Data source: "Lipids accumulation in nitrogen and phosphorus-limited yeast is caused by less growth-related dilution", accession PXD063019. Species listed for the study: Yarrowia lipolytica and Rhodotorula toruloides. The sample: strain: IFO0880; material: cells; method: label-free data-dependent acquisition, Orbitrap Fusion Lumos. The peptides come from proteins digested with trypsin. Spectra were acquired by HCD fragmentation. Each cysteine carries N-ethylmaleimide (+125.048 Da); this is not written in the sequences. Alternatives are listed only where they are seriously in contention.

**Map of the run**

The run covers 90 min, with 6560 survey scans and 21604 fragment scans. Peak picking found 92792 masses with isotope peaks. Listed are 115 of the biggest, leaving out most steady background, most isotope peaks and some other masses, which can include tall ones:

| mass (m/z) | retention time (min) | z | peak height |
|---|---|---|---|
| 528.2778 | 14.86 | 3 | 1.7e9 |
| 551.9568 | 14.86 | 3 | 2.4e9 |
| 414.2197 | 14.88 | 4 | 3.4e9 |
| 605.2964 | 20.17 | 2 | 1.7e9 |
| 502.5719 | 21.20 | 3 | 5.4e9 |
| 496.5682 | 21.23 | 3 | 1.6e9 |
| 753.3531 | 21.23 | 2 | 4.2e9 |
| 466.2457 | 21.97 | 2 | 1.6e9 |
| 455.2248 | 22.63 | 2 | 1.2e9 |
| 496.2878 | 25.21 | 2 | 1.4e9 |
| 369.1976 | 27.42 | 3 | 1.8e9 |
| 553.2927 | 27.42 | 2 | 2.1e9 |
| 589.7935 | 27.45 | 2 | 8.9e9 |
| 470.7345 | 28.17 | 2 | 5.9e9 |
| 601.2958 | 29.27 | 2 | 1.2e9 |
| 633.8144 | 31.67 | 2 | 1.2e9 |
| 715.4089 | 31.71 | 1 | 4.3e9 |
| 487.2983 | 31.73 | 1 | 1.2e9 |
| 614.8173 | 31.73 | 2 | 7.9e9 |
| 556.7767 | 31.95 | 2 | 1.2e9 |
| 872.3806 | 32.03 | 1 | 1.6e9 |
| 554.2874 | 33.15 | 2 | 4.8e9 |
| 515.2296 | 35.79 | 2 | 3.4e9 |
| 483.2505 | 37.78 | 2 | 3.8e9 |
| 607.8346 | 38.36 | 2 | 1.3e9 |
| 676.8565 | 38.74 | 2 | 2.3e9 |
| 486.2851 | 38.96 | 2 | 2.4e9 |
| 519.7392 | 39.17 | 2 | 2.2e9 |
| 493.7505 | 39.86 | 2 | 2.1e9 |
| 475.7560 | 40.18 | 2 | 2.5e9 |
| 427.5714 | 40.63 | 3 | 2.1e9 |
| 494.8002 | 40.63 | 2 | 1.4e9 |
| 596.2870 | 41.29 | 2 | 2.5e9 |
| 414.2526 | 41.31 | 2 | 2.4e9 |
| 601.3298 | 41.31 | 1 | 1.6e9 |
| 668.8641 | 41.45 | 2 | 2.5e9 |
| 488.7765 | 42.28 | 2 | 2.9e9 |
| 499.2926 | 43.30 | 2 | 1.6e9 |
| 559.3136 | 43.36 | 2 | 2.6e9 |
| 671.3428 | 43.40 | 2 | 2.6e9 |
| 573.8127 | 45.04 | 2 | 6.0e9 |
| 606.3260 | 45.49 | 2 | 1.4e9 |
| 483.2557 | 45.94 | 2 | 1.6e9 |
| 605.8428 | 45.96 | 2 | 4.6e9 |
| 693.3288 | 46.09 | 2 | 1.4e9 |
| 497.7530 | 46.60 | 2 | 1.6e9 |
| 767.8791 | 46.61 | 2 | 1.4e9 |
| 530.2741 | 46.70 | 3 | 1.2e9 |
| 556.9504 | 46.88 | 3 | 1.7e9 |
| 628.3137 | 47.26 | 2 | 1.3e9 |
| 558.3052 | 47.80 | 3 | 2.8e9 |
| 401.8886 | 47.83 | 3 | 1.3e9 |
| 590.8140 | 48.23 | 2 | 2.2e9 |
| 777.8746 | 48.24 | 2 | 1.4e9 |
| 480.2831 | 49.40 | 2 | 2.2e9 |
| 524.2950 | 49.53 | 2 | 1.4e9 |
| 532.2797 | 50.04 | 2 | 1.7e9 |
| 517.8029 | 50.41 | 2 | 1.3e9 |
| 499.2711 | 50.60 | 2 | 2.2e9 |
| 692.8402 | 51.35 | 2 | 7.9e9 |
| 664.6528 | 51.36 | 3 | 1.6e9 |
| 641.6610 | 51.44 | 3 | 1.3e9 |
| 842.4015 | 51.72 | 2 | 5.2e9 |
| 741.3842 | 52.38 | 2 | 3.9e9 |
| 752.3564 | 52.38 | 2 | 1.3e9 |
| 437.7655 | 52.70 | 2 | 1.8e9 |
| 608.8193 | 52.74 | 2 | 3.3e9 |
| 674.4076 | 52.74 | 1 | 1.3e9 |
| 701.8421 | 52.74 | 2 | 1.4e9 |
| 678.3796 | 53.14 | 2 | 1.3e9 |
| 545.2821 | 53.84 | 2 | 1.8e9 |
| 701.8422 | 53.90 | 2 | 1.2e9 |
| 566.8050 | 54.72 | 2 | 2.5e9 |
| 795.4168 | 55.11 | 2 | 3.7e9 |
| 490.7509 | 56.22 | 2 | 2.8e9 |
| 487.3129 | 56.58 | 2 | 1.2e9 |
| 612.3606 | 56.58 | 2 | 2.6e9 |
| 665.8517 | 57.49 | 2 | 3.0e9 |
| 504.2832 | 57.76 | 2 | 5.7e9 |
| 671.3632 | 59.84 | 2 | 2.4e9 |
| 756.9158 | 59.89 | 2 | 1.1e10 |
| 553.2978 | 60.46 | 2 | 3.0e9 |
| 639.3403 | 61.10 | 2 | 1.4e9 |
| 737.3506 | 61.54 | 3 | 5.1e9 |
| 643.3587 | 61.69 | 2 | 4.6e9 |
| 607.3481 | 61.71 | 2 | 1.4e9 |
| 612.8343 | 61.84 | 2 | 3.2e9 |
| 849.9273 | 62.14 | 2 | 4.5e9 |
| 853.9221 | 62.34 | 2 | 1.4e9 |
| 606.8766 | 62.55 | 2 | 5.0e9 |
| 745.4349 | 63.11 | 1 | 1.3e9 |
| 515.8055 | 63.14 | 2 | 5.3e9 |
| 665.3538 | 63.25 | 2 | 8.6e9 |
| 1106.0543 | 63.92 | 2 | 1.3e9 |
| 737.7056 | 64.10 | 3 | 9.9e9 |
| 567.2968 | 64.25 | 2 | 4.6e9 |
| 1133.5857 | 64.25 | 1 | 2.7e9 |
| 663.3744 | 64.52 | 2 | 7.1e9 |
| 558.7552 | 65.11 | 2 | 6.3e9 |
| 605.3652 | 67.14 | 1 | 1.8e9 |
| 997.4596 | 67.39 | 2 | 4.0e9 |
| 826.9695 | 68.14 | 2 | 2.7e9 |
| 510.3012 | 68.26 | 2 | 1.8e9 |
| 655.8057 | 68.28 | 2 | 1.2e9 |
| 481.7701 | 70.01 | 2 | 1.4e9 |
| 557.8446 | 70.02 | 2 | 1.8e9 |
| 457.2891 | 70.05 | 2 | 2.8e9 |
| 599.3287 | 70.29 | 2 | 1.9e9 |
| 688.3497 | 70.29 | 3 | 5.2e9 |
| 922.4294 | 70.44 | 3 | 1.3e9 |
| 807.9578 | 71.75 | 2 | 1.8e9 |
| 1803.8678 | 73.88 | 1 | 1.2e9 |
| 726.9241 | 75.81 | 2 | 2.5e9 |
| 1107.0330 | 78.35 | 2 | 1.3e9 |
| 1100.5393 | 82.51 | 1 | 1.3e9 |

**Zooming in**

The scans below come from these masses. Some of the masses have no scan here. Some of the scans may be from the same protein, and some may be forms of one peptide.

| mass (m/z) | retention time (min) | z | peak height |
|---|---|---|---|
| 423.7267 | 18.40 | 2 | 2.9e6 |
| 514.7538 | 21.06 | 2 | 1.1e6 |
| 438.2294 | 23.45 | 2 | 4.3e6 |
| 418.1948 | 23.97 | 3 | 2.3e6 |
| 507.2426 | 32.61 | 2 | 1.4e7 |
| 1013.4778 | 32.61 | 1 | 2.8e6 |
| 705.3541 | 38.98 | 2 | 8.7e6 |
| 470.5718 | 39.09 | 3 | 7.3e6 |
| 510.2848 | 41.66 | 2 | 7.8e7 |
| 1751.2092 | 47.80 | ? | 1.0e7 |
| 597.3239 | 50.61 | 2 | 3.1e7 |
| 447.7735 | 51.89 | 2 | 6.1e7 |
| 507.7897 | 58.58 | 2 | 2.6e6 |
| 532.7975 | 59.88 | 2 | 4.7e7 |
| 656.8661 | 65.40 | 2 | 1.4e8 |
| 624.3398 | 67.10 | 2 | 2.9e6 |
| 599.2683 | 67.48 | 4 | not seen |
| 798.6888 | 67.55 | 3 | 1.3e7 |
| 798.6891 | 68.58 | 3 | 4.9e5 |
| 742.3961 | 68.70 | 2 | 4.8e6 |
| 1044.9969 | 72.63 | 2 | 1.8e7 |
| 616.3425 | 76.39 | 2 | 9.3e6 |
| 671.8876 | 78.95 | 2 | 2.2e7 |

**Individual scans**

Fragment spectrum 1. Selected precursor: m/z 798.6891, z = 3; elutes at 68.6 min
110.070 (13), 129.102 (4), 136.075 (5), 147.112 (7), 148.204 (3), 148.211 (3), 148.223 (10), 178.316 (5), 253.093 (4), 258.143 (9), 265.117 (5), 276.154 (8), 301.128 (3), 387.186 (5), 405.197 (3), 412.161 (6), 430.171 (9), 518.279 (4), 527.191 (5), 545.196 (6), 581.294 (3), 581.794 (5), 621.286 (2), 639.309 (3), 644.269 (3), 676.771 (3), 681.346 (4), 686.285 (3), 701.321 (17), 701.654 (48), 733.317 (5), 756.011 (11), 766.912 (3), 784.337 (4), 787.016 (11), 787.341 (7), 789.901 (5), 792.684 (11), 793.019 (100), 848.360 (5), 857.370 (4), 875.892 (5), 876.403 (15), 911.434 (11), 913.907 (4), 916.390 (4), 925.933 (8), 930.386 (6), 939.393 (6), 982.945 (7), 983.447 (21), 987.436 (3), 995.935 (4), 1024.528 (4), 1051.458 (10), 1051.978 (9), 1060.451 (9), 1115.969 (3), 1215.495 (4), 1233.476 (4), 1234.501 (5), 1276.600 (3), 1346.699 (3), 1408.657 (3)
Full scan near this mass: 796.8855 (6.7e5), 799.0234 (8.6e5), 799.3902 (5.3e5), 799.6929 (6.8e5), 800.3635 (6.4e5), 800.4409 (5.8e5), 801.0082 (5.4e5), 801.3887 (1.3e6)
Peaks accounted for:
110.07,immonium H
129.10,y1-H2O+
136.08,immonium Y
147.11,y1+
253.09,int HD
258.14,y2-H2O+
265.12,a2+
276.15,y2+
301.13,int YH
387.19,y3-H2O+
405.20,y3+
412.16,b3-H2O+
430.17,b3+
518.28,y4+
527.19,b4-H2O+
545.20,b4+
581.29,y9++
644.27,b5+
676.77,b12-H2O++
681.35,y5+
701.32,y18+++
733.32,b13-H2O++
784.34,b14-NH3++
792.68,prec-H2O+++
793.02,prec-NH3+++
848.36,b15-H2O++
857.37,b15++
875.89,y15++
911.43,y7+
916.39,b8+
930.39,b16-NH3++
982.95,y17++
987.44,b9+
1024.53,y8+
1051.46,y18++
1115.97,b19-NH3++
1215.50,b11-H2O+
1233.48,b11+
1276.60,y10+
Assignment: EYHDVSNAAMDHLTEYLEEK
Match probability: 99%
From: ferroxidase (RHTO0S_01e05974g, A0A061AF16)

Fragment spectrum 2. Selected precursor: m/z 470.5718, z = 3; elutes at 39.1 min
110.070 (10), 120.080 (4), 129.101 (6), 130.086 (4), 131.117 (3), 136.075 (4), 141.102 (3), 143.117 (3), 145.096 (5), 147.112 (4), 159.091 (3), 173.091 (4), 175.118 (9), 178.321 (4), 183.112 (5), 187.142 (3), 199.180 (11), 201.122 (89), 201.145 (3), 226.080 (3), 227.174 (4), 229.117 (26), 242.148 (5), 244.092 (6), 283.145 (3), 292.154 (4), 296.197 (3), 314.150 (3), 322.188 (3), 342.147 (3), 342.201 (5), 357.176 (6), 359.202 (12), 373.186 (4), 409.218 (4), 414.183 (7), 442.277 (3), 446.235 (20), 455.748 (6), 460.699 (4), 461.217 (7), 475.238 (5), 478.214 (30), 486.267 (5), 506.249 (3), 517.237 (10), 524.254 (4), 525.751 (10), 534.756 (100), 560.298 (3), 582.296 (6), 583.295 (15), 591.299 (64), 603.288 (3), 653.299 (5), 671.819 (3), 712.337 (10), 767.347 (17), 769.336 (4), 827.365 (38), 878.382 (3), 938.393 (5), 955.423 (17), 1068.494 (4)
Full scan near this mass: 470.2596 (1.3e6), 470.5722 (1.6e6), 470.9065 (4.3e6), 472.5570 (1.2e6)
Peaks accounted for:
110.07,immonium H
175.12,y1+
199.18,int LI-CO
201.12,a2+
227.17,int LI
229.12,b2+
242.15,int LQ
244.09,int QD
283.15,y5-H2O++
292.15,y5++
342.20,b3+
357.18,int LQD
359.20,y3+
414.18,y7++
446.24,y4+
478.21,y8++
525.75,y9-H2O++
534.76,y9++
582.30,y10-H2O++
583.30,y5+
591.30,y10++
712.34,y6+
827.37,y7+
938.39,y8-NH3+
955.42,y8+
1068.49,y9+
Assignment: DLILQDEHSPSR
Match probability: 99%
From: Man1-Src1p-C-terminal domain-domain containing protein (FGENESH: predicted gene_7.45, A0A0K3CDL7)

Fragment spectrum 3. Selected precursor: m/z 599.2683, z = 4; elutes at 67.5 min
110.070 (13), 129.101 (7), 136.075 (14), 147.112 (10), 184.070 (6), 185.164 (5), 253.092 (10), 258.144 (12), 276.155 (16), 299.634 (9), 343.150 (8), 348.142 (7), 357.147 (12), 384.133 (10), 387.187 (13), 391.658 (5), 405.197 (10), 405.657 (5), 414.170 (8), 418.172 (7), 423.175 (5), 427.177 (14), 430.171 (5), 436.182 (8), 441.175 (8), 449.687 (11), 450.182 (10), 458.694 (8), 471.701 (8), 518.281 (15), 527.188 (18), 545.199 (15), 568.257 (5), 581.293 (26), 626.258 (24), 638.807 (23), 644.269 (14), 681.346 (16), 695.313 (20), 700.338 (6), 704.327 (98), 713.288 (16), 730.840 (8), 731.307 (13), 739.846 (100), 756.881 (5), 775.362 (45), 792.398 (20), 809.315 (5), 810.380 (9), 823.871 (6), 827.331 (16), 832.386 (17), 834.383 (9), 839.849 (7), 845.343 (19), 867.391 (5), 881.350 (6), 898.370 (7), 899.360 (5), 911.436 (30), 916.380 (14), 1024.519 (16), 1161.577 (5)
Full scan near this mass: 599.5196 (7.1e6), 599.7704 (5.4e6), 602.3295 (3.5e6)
The same neutral mass as scan 1, at another charge. Shared peaks include that scan's y1+, y2+, y3+, y4+, y5+, y7+, y8+ and y9++.
Peaks accounted for:
110.07,immonium H
129.10,y1-H2O+
136.08,immonium Y
147.11,y1+
253.09,int HD
258.14,y2-H2O+
276.16,y2+
357.15,b6-H2O++
384.13,int MDH
387.19,y3-H2O+
405.20,y3+
414.17,b7-H2O++
423.18,b7++
430.17,b3+
449.69,b8-H2O++
450.18,b8-NH3++
458.69,b8++
518.28,y4+
527.19,b4-H2O+
545.20,b4+
581.29,y9++
638.81,y10++
644.27,b5+
681.35,y5+
704.33,y11++
713.29,b6-H2O+
730.84,y12-H2O++
739.85,y12++
775.36,y13++
810.38,y6+
823.87,y14-NH3++
827.33,b7-H2O+
832.39,y14++
845.34,b7+
867.39,y15-NH3++
898.37,b8-H2O+
899.36,b8-NH3+
911.44,y7+
916.38,b8+
1024.52,y8+
1161.58,y9+
Assignment: EYHDVSNAAMDHLTEYLEEK
Match probability: 99%
From: ferroxidase (RHTO0S_01e05974g, A0A061AF16)

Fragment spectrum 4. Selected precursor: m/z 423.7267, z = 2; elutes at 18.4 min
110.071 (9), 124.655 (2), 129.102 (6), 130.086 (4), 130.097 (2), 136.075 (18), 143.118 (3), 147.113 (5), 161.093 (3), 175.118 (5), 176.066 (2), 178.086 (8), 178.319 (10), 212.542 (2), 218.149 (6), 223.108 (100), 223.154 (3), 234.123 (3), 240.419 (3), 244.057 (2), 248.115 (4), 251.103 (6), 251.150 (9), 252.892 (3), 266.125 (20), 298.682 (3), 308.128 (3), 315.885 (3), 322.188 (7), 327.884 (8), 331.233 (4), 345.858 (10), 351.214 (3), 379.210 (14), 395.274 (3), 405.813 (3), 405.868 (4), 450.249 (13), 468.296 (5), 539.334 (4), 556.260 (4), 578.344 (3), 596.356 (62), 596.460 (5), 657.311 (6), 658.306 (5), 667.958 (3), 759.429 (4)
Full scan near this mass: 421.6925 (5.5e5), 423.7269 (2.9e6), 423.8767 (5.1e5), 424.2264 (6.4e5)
Peaks accounted for:
110.07,immonium H
129.10,y1-H2O+
130.09,y1-NH3+
136.08,immonium Y
147.11,y1+
218.15,y2+
223.11,a2+
223.15,int HL-CO
251.10,b2+
251.15,int HL
266.13,int QH
298.68,y5++
322.19,int HLA
331.23,y3+
379.21,int QHL
450.25,int QHLA
468.30,y4+
596.36,y5+
Assignment: YSQHLAK
Match probability: 65%
From: Proteophosphoglycan ppg4 (FGENESH: predicted gene_6.371, A0A0K3CF56), if the peptide is right

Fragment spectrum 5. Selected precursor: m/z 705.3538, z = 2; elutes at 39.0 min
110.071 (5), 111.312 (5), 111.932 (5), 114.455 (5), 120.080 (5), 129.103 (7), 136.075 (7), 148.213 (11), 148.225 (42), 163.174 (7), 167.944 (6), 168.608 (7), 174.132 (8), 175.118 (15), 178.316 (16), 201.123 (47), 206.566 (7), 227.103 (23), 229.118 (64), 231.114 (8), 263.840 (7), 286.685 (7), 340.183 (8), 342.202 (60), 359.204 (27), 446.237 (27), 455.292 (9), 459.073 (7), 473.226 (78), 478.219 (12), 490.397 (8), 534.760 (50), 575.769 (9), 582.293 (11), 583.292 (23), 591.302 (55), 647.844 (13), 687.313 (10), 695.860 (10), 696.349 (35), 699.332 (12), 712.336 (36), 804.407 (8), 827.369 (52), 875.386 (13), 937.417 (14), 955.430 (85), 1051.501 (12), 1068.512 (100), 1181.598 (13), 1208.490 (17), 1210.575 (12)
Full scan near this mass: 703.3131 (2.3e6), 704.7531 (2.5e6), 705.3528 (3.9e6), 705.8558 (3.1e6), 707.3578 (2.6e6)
The same neutral mass as scan 2, at another charge and at about the same time. The peaks in common include scan 2's y5+, y6+, y7+, y8+, y8++, y9+, y9++ and y10++.
Peaks accounted for:
110.07,immonium H
175.12,y1+
201.12,a2+
229.12,b2+
342.20,b3+
359.20,y3+
446.24,y4+
455.29,b4+
478.22,y8++
534.76,y9++
582.29,y10-H2O++
583.29,y5+
591.30,y10++
647.84,y11++
696.35,prec-H2O++
712.34,y6+
827.37,y7+
937.42,y8-H2O+
955.43,y8+
1051.50,b9+
1068.51,y9+
1181.60,y10+
Assignment: DLILQDEHSPSR
Match probability: 99%
From: Man1-Src1p-C-terminal domain-domain containing protein (FGENESH: predicted gene_7.45, A0A0K3CDL7)

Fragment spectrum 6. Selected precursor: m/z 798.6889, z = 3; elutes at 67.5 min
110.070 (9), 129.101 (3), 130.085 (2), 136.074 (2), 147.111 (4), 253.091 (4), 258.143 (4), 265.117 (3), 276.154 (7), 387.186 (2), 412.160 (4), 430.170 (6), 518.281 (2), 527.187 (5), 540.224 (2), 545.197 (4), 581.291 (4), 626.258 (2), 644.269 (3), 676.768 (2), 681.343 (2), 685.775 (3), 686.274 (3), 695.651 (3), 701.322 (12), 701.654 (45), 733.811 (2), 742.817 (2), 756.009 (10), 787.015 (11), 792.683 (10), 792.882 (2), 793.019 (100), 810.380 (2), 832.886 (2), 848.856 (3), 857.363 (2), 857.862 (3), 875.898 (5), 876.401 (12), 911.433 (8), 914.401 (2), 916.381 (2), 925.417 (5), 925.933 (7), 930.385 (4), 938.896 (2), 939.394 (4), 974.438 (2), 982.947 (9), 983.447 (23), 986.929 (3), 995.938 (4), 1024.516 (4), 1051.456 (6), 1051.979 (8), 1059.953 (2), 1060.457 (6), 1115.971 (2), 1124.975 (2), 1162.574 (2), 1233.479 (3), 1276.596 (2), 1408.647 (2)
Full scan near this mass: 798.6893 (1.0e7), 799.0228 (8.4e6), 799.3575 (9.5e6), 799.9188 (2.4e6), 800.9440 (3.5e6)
The same precursor as scan 1. Shared peaks include that scan's y5+, y7+, y8+, y9++, y10+, y15++, y17++ and y18+++.
Peaks accounted for:
110.07,immonium H
129.10,y1-H2O+
130.09,y1-NH3+
136.07,immonium Y
147.11,y1+
253.09,int HD
258.14,y2-H2O+
265.12,a2+
276.15,y2+
387.19,y3-H2O+
412.16,b3-H2O+
430.17,b3+
518.28,y4+
527.19,b4-H2O+
545.20,b4+
581.29,y9++
626.26,b5-H2O+
644.27,b5+
676.77,b12-H2O++
681.34,y5+
685.78,b12++
686.27,b12++ 13C
701.32,y18+++
792.68,prec-H2O+++
793.02,prec-NH3+++
810.38,y6+
857.36,b15++
857.86,b15++ 13C
875.90,y15++
911.43,y7+
916.38,b8+
930.39,b16-NH3++
938.90,b16++
939.39,b16++ 13C
974.44,y17-NH3++
982.95,y17++
986.93,b17-NH3++
1024.52,y8+
1059.95,b18++
1115.97,b19-NH3++
1233.48,b11+
1276.60,y10+
Assignment: EYHDVSNAAMDHLTEYLEEK
Match probability: 99%
From: ferroxidase (RHTO0S_01e05974g, A0A061AF16)

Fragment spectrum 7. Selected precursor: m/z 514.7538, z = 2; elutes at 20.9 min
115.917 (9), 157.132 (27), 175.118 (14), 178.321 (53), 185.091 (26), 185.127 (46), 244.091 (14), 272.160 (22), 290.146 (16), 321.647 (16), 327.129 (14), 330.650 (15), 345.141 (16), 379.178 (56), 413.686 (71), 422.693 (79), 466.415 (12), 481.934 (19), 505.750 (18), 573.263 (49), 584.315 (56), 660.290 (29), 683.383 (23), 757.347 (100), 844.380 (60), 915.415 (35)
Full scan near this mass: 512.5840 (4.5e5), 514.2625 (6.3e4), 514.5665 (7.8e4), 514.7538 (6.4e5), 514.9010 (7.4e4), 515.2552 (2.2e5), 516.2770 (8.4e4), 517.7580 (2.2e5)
Peaks accounted for:
157.13,a2+
175.12,y1+
185.09,int SP
185.13,b2+
272.16,b3+
290.15,y2+
321.65,y6-H2O++
330.65,y6++
379.18,y7++
413.69,y8-H2O++
422.69,y8++
505.75,prec-H2O++
573.26,y5+
660.29,y6+
757.35,y7+
844.38,y8+
915.42,y9+
Assignment: IASPSPADDR
Match probability: 99%
From: Proteophosphoglycan ppg4 (FGENESH: predicted gene_6.371, A0A0K3CF56)

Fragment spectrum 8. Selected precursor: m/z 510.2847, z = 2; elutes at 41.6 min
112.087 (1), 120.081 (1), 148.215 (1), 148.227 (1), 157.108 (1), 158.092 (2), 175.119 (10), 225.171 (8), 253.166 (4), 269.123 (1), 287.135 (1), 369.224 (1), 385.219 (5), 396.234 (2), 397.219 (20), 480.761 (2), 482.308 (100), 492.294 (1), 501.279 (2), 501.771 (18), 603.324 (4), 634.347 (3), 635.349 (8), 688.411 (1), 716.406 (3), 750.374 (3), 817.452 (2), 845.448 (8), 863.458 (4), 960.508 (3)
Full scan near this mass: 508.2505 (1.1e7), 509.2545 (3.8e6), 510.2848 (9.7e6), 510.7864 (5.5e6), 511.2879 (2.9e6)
Peaks accounted for:
112.09,immonium R-NH3
120.08,immonium F
157.11,y1-H2O+
158.09,y1-NH3+
175.12,y1+
253.17,b2-NH3+
287.14,y2-NH3+
385.22,b3+
501.28,prec-H2O++
501.77,prec-NH3++
603.32,b5+
635.35,y5+
688.41,a6+
716.41,b6+
750.37,y6+
817.45,a7+
845.45,b7+
863.46,y7+
Assignment: RLDAFIER
Match probability: 99%
From: RNA helicase (FGENESH: predicted gene_5.173, A0A0K3CDU6)

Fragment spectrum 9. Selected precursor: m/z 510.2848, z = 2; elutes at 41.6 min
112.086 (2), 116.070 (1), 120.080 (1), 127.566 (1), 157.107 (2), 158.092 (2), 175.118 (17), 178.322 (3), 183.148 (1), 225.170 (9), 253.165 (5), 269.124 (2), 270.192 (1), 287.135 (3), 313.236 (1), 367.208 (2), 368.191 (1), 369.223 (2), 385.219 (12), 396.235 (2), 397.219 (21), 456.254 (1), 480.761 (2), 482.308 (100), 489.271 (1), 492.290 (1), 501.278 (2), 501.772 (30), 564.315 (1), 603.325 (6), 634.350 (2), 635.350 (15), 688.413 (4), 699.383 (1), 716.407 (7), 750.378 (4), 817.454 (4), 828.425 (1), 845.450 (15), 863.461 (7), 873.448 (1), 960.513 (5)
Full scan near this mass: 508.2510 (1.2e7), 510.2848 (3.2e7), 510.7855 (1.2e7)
Same precursor as scan 8 and at about the same time. Shared peaks include that scan's b3+, b5+, b6+, b7+, y1+, y5+, y6+ and y7+.
Peaks accounted for:
112.09,immonium R-NH3
120.08,immonium F
157.11,y1-H2O+
158.09,y1-NH3+
175.12,y1+
253.17,b2-NH3+
270.19,b2+
287.14,y2-NH3+
367.21,b3-H2O+
368.19,b3-NH3+
385.22,b3+
456.25,b4+
501.28,prec-H2O++
501.77,prec-NH3++
564.32,y4+
603.33,b5+
635.35,y5+
688.41,a6+
699.38,b6-NH3+
716.41,b6+
750.38,y6+
817.45,a7+
828.43,b7-NH3+
845.45,b7+
863.46,y7+
Assignment: RLDAFIER
Match probability: 99%
From: RNA helicase (FGENESH: predicted gene_5.173, A0A0K3CDU6)

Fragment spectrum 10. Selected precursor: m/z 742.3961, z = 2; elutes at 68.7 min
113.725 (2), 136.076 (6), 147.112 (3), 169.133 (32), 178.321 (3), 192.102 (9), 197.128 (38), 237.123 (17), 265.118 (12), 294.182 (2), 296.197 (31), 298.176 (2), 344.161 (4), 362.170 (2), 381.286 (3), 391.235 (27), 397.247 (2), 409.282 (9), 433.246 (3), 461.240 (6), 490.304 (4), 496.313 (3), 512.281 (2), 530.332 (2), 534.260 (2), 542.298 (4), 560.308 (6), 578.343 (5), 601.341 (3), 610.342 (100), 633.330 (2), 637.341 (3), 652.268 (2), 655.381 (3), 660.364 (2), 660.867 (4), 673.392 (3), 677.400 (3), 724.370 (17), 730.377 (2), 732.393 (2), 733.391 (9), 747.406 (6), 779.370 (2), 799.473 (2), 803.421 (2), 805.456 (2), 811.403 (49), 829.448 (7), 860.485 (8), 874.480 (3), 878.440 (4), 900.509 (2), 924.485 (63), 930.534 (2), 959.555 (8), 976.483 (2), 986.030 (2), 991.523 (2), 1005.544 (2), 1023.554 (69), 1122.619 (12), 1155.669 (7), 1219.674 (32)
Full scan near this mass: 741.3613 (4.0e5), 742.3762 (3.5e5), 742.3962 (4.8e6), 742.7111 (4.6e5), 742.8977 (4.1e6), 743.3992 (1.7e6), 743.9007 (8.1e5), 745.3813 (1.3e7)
Peaks accounted for:
136.08,immonium Y
147.11,y1+
169.13,int PV-CO
197.13,int PV
237.12,a2+
265.12,b2+
294.18,y2+
296.20,int PVV
298.18,int TPV
344.16,b3-H2O+
362.17,b3+
391.24,y3+
397.25,int TPVV
409.28,int PVVL
433.25,a4+
461.24,b4+
490.30,y4+
496.31,int PVVLS
512.28,y9++
542.30,b5-H2O+
560.31,b5+
578.34,y11-CH4SO++
601.34,y11-H2O++
610.34,y11++
637.34,y5+
655.38,b6-H2O+
660.87,y12++
673.39,b6+
724.37,y6+
733.39,prec-H2O++
747.41,y7-CH4SO+
811.40,y7+
829.45,b8-H2O+
860.49,y8-CH4SO+
924.49,y8+
959.56,y9-CH4SO+
976.48,b9-H2O+
1005.54,y9-H2O+
1023.55,y9+
1122.62,y10+
1219.67,y11+
Assignment: YTPVVLSSM(+15.99)VPFK
Match probability: 99%
From: Noc2p family-domain containing protein (AAT19DRAFT_9384, A0A2T0A224)

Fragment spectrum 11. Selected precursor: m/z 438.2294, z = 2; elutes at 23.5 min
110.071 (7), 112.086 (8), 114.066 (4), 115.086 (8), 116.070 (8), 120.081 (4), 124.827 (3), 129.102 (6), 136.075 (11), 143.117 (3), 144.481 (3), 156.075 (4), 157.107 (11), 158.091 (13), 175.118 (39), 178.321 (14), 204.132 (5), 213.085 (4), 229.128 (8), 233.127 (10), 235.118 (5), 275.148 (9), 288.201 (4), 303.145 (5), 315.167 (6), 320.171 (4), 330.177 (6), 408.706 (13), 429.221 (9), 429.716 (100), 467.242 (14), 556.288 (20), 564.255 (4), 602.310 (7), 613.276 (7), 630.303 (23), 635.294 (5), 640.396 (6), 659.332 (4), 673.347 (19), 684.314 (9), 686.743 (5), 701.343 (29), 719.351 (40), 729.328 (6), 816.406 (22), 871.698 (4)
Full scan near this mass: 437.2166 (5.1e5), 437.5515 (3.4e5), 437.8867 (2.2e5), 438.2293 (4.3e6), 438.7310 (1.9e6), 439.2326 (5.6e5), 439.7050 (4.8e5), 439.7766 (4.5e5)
Peaks accounted for: none
Assignment: unknown

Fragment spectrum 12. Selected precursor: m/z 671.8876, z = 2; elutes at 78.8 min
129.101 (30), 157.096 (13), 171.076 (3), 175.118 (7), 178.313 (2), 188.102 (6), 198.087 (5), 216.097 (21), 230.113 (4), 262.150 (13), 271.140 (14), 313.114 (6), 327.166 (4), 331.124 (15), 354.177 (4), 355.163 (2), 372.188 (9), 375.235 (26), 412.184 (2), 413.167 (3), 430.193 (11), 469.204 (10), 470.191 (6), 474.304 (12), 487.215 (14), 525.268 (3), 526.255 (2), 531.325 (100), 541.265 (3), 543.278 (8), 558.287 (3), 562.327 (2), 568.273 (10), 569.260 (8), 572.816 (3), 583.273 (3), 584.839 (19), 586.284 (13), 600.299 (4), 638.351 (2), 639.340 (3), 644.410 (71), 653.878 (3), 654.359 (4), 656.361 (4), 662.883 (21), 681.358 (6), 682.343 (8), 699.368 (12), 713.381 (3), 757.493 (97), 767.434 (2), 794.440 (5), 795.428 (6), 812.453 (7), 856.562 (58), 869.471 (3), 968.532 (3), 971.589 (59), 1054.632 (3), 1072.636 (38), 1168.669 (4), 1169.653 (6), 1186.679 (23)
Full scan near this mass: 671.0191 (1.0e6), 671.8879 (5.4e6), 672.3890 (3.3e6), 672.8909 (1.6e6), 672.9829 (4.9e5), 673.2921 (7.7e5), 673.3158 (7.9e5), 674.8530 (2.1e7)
Peaks accounted for:
129.10,a2+
157.10,b2+
175.12,y1+
188.10,int NT-CO
198.09,int NT-H2O
216.10,int NT
262.15,y2+
271.14,b3+
313.11,int NTD-H2O
331.12,int NTD
354.18,b4-H2O+
355.16,b4-NH3+
372.19,b4+
375.24,y3+
430.19,int VNTD
469.20,b5-H2O+
470.19,b5-NH3+
474.30,y4+
487.22,b5+
531.33,y5+
558.29,a6+
568.27,b6-H2O+
569.26,b6-NH3+
584.84,y11-H2O++
586.28,b6+
644.41,y6+
662.88,prec-H2O++
681.36,b7-H2O+
682.34,b7-NH3+
699.37,b7+
757.49,y7+
794.44,b8-H2O+
795.43,b8-NH3+
812.45,b8+
856.56,y8+
869.47,b9+
971.59,y9+
1054.63,y10-H2O+
1072.64,y10+
1169.65,y11-NH3+
1186.68,y11+
Assignment: GVNTDVLIGVLSR
Match probability: 99%
From: RNA helicase (FGENESH: predicted gene_5.173, A0A0K3CDU6)

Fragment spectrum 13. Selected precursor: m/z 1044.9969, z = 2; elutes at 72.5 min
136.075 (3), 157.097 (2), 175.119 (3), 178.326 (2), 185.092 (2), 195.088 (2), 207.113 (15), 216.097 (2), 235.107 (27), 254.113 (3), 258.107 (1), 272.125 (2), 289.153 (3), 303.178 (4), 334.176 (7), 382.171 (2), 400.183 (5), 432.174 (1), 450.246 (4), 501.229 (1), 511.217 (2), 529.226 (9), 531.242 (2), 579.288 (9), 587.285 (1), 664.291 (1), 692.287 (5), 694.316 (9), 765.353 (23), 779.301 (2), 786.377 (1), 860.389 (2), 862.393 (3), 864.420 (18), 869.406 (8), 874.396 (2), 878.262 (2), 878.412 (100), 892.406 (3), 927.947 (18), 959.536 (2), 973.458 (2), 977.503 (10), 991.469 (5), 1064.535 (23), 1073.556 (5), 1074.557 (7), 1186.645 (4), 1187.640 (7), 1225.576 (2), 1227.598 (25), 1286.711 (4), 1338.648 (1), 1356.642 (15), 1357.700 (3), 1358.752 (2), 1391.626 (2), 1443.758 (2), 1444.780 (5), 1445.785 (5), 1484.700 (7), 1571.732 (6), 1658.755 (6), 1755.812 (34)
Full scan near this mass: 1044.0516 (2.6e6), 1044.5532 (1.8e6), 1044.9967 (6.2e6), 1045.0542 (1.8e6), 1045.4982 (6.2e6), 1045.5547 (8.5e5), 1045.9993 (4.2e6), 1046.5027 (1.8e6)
Peaks accounted for:
136.08,immonium Y
157.10,int PS-CO
175.12,y1+
185.09,int PS
207.11,a2+
216.10,int SQ
235.11,b2+
254.11,int PSS-H2O
258.11,int QE
272.13,int PSS
303.18,y3+
334.18,b3+
400.18,int PSSQ
432.17,int SSQE
450.25,y4+
529.23,int PSSQE
579.29,y5+
587.29,b6-H2O+
692.29,int PSSQEY
694.32,y6+
765.35,y7+
786.38,y14++
862.39,b8+
864.42,y8+
869.41,y16-H2O++
878.41,y16++
927.95,y17++
977.50,y9+
1064.54,y10+
1225.58,b11+
1227.60,y11+
1356.64,y12+
1484.70,y13+
1571.73,y14+
1658.76,y15+
1755.81,y16+
Assignment: AYVPSSQEYSLVADEFGAR
Match probability: 99%
From: chitin synthase (FGENESH: predicted gene_6.57, A0A0K3CC35)

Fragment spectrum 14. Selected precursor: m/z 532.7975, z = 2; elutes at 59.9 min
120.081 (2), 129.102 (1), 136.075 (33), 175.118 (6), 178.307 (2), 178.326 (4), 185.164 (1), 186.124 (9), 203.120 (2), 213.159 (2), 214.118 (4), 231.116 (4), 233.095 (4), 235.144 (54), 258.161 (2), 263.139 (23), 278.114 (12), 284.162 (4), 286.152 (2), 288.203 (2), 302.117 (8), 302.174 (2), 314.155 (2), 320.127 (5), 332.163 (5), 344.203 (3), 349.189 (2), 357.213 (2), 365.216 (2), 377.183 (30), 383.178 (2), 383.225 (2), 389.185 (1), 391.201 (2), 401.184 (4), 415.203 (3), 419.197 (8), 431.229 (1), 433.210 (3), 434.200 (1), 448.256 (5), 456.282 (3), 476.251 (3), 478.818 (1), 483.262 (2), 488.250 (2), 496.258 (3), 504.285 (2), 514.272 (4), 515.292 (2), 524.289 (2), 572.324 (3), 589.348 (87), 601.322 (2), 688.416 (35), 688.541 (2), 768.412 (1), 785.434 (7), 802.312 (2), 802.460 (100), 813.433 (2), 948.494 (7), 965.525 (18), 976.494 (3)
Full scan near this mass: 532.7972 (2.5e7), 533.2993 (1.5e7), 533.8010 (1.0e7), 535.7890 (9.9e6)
Peaks accounted for:
120.08,immonium F
136.08,immonium Y
175.12,y1+
186.12,int NV-CO
214.12,int NV
235.14,a2+
263.14,b2+
278.11,int YN
288.20,y2+
349.19,a3+
377.18,b3+
448.26,a4+
476.25,b4+
483.26,y8++
524.29,prec-NH3++
572.32,y5-NH3+
589.35,y5+
688.42,y6+
785.43,y7-NH3+
802.46,y7+
948.49,y8-NH3+
965.53,y8+
Assignment: VYNVGPFLR
Match probability: 99%
From: Cytochrome b5-like heme/steroid binding domain-containing protein (AAT19DRAFT_10123, A0A2S9ZZS9)

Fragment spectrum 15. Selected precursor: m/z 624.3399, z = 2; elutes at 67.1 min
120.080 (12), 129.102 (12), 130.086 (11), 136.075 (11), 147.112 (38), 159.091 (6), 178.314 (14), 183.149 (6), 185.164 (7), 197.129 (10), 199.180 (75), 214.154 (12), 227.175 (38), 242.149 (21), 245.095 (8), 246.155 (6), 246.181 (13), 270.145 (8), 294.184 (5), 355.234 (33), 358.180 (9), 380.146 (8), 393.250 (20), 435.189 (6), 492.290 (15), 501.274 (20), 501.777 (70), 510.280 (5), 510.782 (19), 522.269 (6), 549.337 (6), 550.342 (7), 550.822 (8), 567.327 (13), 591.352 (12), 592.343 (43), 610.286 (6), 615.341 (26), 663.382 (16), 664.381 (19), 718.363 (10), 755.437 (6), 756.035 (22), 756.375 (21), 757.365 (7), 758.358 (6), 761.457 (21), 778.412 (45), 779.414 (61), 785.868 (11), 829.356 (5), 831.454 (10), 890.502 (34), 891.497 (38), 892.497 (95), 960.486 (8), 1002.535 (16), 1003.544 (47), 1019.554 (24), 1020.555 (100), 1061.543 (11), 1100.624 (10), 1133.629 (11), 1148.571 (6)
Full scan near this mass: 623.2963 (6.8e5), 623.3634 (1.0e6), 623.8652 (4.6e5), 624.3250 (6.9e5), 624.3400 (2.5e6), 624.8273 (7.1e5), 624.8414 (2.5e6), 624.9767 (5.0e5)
Peaks accounted for:
129.10,y1-H2O+
130.09,y1-NH3+
147.11,y1+
245.10,b2+
358.18,b3+
492.29,y4+
550.82,y10++
591.35,y5+
592.34,prec-CH4SO++
615.34,prec-H2O++
761.46,y7+
890.50,y8+
Assignment: M(+15.99)PIEGIVLTMK
Match probability: 90%
From: RNA helicase (FGENESH: predicted gene_5.173, A0A0K3CDU6)

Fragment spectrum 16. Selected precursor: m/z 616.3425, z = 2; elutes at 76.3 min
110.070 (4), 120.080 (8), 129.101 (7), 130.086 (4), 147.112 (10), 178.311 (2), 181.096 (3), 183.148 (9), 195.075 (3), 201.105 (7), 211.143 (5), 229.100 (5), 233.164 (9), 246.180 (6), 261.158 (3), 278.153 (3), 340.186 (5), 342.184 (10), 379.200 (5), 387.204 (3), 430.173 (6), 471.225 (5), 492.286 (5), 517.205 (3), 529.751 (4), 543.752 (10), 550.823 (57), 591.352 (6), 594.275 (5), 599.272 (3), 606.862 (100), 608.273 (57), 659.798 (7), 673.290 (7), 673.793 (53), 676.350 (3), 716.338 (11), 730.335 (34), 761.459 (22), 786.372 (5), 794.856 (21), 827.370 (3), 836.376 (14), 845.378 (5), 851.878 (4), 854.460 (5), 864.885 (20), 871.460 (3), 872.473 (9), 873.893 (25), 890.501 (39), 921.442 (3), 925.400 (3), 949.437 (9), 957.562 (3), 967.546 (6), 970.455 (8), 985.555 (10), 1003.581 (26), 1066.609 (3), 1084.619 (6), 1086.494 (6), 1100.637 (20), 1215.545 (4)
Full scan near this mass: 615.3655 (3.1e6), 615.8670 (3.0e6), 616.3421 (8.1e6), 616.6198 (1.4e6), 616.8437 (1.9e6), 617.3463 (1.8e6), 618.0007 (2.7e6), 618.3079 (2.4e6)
Against scan 15, this peptide measures about 15.99 Da lighter. The peaks in common include scan 15's y1+, y4+, y5+, y7+, y8+ and y10++. Moved by the same mass: that scan's b2+ to 229.10, b3+ to 342.18.
Peaks accounted for:
129.10,y1-H2O+
130.09,y1-NH3+
147.11,y1+
201.11,a2+
229.10,b2+
278.15,y2+
340.19,int PIE
342.18,b3+
379.20,y3+
471.23,b4+
492.29,y4+
550.82,y10++
591.35,y5+
761.46,y7+
890.50,y8+
1003.58,y9+
1100.64,y10+
Assignment: MPIEGIVLTMK
Match probability: 99%
From: RNA helicase (FGENESH: predicted gene_5.173, A0A0K3CDU6)

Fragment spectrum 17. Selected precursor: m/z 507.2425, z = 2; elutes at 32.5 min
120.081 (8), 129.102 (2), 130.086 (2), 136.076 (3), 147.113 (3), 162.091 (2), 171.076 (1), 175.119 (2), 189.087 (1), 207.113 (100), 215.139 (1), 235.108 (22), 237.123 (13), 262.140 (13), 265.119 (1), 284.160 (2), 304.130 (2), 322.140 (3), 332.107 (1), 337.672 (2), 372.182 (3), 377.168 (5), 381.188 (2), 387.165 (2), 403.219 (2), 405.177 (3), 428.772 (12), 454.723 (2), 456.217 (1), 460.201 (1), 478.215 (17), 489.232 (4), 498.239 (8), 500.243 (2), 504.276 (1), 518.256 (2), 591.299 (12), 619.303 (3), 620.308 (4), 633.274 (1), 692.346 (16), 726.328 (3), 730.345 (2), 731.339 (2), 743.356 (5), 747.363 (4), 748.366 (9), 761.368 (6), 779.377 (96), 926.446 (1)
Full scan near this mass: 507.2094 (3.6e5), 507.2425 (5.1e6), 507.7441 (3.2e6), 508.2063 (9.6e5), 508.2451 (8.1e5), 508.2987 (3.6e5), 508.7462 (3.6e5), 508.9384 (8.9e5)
Peaks accounted for:
120.08,immonium F
129.10,y1-H2O+
130.09,y1-NH3+
147.11,y1+
171.08,int ST-H2O
189.09,int ST
207.11,a2+
215.14,int TI
235.11,b2+
262.14,y2+
304.13,b3-H2O+
322.14,b3+
332.11,int TDD
337.67,y6-H2O++
377.17,y3+
381.19,y7-H2O++
403.22,int STIT
405.18,b4-H2O+
454.72,y8-H2O++
460.20,y4-H2O+
478.22,y4+
498.24,prec-H2O++
518.26,b5-H2O+
591.30,y5+
619.30,b6-H2O+
692.35,y6+
761.37,y7-H2O+
779.38,y7+
926.45,y8+
Assignment: SFSTITDDK
Match probability: 99%
From: chitin synthase (FGENESH: predicted gene_6.57, A0A0K3CC35)

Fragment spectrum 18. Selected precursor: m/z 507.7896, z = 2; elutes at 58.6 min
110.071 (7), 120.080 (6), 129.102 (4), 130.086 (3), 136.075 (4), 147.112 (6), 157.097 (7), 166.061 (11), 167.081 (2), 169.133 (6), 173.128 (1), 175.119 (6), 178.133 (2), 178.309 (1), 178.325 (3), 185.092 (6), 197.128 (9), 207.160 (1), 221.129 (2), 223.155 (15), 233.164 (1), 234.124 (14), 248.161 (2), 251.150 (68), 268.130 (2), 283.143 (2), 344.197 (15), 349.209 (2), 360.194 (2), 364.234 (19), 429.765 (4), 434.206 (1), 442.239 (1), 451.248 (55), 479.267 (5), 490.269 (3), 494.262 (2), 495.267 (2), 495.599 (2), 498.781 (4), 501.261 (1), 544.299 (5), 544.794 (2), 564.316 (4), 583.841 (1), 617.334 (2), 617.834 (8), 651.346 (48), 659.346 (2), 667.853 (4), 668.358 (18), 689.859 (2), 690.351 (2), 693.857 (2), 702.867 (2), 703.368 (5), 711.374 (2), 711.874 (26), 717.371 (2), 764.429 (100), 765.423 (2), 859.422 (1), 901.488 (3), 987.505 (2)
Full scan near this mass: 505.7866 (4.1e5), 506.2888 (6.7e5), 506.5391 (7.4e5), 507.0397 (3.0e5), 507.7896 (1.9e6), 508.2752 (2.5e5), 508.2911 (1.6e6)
Peaks accounted for:
110.07,immonium H
120.08,immonium F
175.12,y1+
223.16,a2+
251.15,b2+
364.23,b3+
434.21,y3-NH3+
442.24,y7-H2O++
451.25,y7++
498.78,prec-H2O++
564.32,y4+
651.35,y5+
764.43,y6+
901.49,y7+
Assignment: LHISLFER
Match probability: 80%
From: BY PROTMAP: gi|472587421|gb|EMS24920.1| DNA helicase [Rhodosporidium toruloides NP11] gi|647401353|emb|CDR47527.1| RHTO0S14e04874g1_1 [Rhodosporidium toruloides] (FGENESH: predicted gene_2.698, A0A0K3C9X3), if the peptide is right

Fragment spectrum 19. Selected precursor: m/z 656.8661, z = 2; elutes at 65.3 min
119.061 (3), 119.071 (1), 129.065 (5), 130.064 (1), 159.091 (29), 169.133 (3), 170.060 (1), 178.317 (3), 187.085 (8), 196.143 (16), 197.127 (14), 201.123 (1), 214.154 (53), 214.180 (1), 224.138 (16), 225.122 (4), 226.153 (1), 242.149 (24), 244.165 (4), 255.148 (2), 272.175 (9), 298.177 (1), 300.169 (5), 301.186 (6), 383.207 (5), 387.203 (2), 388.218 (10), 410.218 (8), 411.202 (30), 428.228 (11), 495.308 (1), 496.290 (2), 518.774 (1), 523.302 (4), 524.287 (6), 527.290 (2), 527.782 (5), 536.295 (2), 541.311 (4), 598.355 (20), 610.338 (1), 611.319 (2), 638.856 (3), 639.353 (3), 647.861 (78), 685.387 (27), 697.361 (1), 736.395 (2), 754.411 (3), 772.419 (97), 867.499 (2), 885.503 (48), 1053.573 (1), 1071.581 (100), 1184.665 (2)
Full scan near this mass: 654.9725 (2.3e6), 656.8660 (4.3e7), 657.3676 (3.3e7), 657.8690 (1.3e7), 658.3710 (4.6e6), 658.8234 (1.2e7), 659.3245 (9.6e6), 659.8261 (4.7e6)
Peaks accounted for:
159.09,immonium W
201.12,int LS
214.15,a2+
224.14,b2-H2O+
225.12,b2-NH3+
226.15,y2-H2O+
242.15,b2+
244.17,y2+
272.18,int IW-CO
298.18,int SPI
300.17,int IW
301.19,y3+
387.20,int WLS
388.22,y4+
410.22,b3-H2O+
411.20,b3-NH3+
428.23,b3+
523.30,b4-H2O+
524.29,b4-NH3+
527.29,y10-H2O++
527.78,y10-NH3++
536.30,y10++
541.31,b4+
598.36,y6+
610.34,b5-H2O+
611.32,b5-NH3+
647.86,prec-H2O++
685.39,y7+
697.36,b6-H2O+
754.41,y8-H2O+
772.42,y8+
867.50,y9-H2O+
885.50,y9+
1053.57,y10-H2O+
1071.58,y10+
1184.67,y11+
Assignment: QIWLSSPISGPK
Match probability: 99%
From: ferroxidase (RHTO0S_01e05974g, A0A061AF16)

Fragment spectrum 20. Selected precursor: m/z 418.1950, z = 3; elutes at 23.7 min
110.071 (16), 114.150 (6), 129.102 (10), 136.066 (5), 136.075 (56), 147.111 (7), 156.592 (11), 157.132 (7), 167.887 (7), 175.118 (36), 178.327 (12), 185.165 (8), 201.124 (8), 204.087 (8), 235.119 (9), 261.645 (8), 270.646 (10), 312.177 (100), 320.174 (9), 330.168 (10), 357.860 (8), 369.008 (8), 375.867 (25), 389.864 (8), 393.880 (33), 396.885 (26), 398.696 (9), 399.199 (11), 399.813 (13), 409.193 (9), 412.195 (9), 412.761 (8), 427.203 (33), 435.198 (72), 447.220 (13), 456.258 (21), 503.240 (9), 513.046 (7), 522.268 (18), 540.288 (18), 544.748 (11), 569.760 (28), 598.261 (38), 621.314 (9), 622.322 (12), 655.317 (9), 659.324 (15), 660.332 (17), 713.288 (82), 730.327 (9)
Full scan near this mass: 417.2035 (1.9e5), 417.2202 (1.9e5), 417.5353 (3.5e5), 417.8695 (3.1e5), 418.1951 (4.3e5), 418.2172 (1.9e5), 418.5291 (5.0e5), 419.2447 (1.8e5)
Peaks accounted for:
110.07,immonium H
136.08,immonium Y
156.59,y2++
175.12,y1+
261.65,y4-H2O++
270.65,y4++
312.18,y2+
320.17,b2+
409.19,y3-H2O+
412.20,prec-H2O+++
427.20,y3+
435.20,b3+
540.29,y4+
598.26,b4+
655.32,y5+
713.29,b5+
Assignment: RYDYDLDHR
Match probability: 99%
From: ferroxidase (RHTO0S_01e05974g, A0A061AF16)

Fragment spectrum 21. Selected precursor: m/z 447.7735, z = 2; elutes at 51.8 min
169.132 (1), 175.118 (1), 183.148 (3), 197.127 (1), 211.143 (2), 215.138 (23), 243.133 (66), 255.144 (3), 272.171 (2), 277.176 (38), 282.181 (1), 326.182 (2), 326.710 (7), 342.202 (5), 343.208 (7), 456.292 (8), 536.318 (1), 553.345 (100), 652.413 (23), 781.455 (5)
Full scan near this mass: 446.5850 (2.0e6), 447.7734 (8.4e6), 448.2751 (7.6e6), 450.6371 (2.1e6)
Peaks accounted for:
169.13,int VP-CO
175.12,y1+
183.15,int PI-CO
197.13,int VP
211.14,int PI
215.14,a2+
243.13,b2+
255.14,y2-NH3+
272.17,y2+
277.18,y5++
282.18,int PIA
326.18,y3-NH3+
326.71,y6++
342.20,b3+
343.21,y3+
456.29,y4+
536.32,y5-NH3+
553.35,y5+
652.41,y6+
781.46,y7+
Assignment: LEVPIAPR
Match probability: 99%
From: chitin synthase (FGENESH: predicted gene_6.57, A0A0K3CC35)

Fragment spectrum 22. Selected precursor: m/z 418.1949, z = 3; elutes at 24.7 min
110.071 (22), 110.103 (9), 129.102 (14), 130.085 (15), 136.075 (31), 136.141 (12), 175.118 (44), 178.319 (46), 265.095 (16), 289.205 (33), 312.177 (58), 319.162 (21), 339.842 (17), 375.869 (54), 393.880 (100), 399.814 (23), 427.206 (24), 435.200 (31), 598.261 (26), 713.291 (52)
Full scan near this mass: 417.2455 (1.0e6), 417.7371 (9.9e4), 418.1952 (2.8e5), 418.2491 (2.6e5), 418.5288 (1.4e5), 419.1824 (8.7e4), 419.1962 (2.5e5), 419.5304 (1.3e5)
Same precursor as scan 20. Recurring here: that scan's b3+, b4+, b5+, y1+, y2+ and y3+.
Peaks accounted for:
110.07,immonium H
136.08,immonium Y
175.12,y1+
312.18,y2+
319.16,y5-H2O++
427.21,y3+
435.20,b3+
598.26,b4+
713.29,b5+
Assignment: RYDYDLDHR
Match probability: 99%
From: ferroxidase (RHTO0S_01e05974g, A0A061AF16)

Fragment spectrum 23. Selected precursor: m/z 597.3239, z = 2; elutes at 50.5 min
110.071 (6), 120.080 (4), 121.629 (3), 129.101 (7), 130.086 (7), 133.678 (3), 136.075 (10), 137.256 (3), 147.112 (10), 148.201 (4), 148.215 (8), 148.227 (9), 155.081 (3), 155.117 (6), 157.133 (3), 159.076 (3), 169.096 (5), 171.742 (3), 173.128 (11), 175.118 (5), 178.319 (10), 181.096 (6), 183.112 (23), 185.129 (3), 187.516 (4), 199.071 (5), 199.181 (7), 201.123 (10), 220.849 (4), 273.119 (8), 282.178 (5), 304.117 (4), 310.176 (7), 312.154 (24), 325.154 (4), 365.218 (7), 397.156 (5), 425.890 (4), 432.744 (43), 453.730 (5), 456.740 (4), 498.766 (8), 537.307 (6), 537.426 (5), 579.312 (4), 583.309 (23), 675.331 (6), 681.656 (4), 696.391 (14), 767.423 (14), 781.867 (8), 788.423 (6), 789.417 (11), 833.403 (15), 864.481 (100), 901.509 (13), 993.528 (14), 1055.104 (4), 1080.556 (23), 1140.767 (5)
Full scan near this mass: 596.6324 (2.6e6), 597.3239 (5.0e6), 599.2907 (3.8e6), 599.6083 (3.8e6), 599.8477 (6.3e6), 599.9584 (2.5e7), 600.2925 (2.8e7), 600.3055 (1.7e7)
Peaks accounted for:
129.10,y1-H2O+
130.09,y1-NH3+
136.08,immonium Y
147.11,y1+
157.13,int AL-CO
169.10,int PA
173.13,a2+
183.11,b2-H2O+
185.13,int AL
201.12,b2+
310.18,y2+
312.15,b3-H2O+
432.74,y8++
583.31,y5+
696.39,y6+
767.42,y7+
864.48,y8+
993.53,y9+
1080.56,y10+
Assignment: LSEPALSSVYK
Match probability: 99%
From: Phosphotransferase family protein (FGENESH: predicted gene_3.579, A0A0K3CCB8)

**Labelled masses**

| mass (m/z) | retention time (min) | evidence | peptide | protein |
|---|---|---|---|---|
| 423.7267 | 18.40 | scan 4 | YSQHLAK (uncertain) | Proteophosphoglycan ppg4 (A0A0K3CF56), if the peptide is right |
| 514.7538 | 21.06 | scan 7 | IASPSPADDR | Proteophosphoglycan ppg4 (A0A0K3CF56) |
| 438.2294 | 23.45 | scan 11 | unknown | - |
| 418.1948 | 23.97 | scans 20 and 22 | RYDYDLDHR | ferroxidase (A0A061AF16) |
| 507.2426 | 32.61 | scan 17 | SFSTITDDK | chitin synthase (A0A0K3CC35) |
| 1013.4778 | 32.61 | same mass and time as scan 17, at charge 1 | SFSTITDDK | chitin synthase (A0A0K3CC35) |
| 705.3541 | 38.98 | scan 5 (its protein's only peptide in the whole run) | DLILQDEHSPSR | Man1-Src1p-C-terminal domain-domain containing protein (A0A0K3CDL7) (rests on one peptide) |
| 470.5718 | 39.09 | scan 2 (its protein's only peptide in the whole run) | DLILQDEHSPSR | Man1-Src1p-C-terminal domain-domain containing protein (A0A0K3CDL7) (rests on one peptide) |
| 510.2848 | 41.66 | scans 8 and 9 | RLDAFIER | RNA helicase (A0A0K3CDU6) |
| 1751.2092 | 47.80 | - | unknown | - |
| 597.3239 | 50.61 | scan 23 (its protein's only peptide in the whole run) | LSEPALSSVYK | Phosphotransferase family protein (A0A0K3CCB8) (rests on one peptide) |
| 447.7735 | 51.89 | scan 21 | LEVPIAPR | chitin synthase (A0A0K3CC35) |
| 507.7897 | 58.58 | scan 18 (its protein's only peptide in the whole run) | LHISLFER (uncertain) | BY PROTMAP: gi|472587421|gb|EMS24920.1| DNA helicase [Rhodosporidium toruloides NP11] gi|647401353|emb|CDR47527.1| RHTO0S14e04874g1_1 [Rhodosporidium toruloides] (A0A0K3C9X3), if the peptide is right (rests on one peptide) |
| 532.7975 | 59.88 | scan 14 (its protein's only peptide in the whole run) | VYNVGPFLR | Cytochrome b5-like heme/steroid binding domain-containing protein (A0A2S9ZZS9) (rests on one peptide) |
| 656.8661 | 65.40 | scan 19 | QIWLSSPISGPK | ferroxidase (A0A061AF16) |
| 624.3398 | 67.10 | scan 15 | M(+15.99)PIEGIVLTMK | RNA helicase (A0A0K3CDU6) |
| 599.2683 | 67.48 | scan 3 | EYHDVSNAAMDHLTEYLEEK | ferroxidase (A0A061AF16) |
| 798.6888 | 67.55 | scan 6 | EYHDVSNAAMDHLTEYLEEK | ferroxidase (A0A061AF16) |
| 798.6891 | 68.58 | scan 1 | EYHDVSNAAMDHLTEYLEEK | ferroxidase (A0A061AF16) |
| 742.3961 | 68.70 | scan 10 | YTPVVLSSM(+15.99)VPFK | Noc2p family-domain containing protein (A0A2T0A224) |
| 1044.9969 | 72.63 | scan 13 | AYVPSSQEYSLVADEFGAR | chitin synthase (A0A0K3CC35) |
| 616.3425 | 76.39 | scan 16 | MPIEGIVLTMK | RNA helicase (A0A0K3CDU6) |
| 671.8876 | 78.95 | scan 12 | GVNTDVLIGVLSR | RNA helicase (A0A0K3CDU6) |

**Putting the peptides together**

- Scans 1, 3, 6, 19, 20 and 22: 3 peptides of ferroxidase (RHTO0S_01e05974g, A0A061AF16). These scans cover residues 78-97 and 141-161 of its 198 residues.
- Scans 8, 9, 12, 15 and 16: 3 peptides of RNA helicase (FGENESH: predicted gene_5.173, A0A0K3CDU6). These scans cover residues 75-82, 599-611 and 947-957 of its 1341 residues.
- Scans 13, 17 and 21: 3 peptides of chitin synthase (FGENESH: predicted gene_6.57, A0A0K3CC35). These scans cover residues 914-921, 1109-1127 and 1237-1245 of its 1416 residues.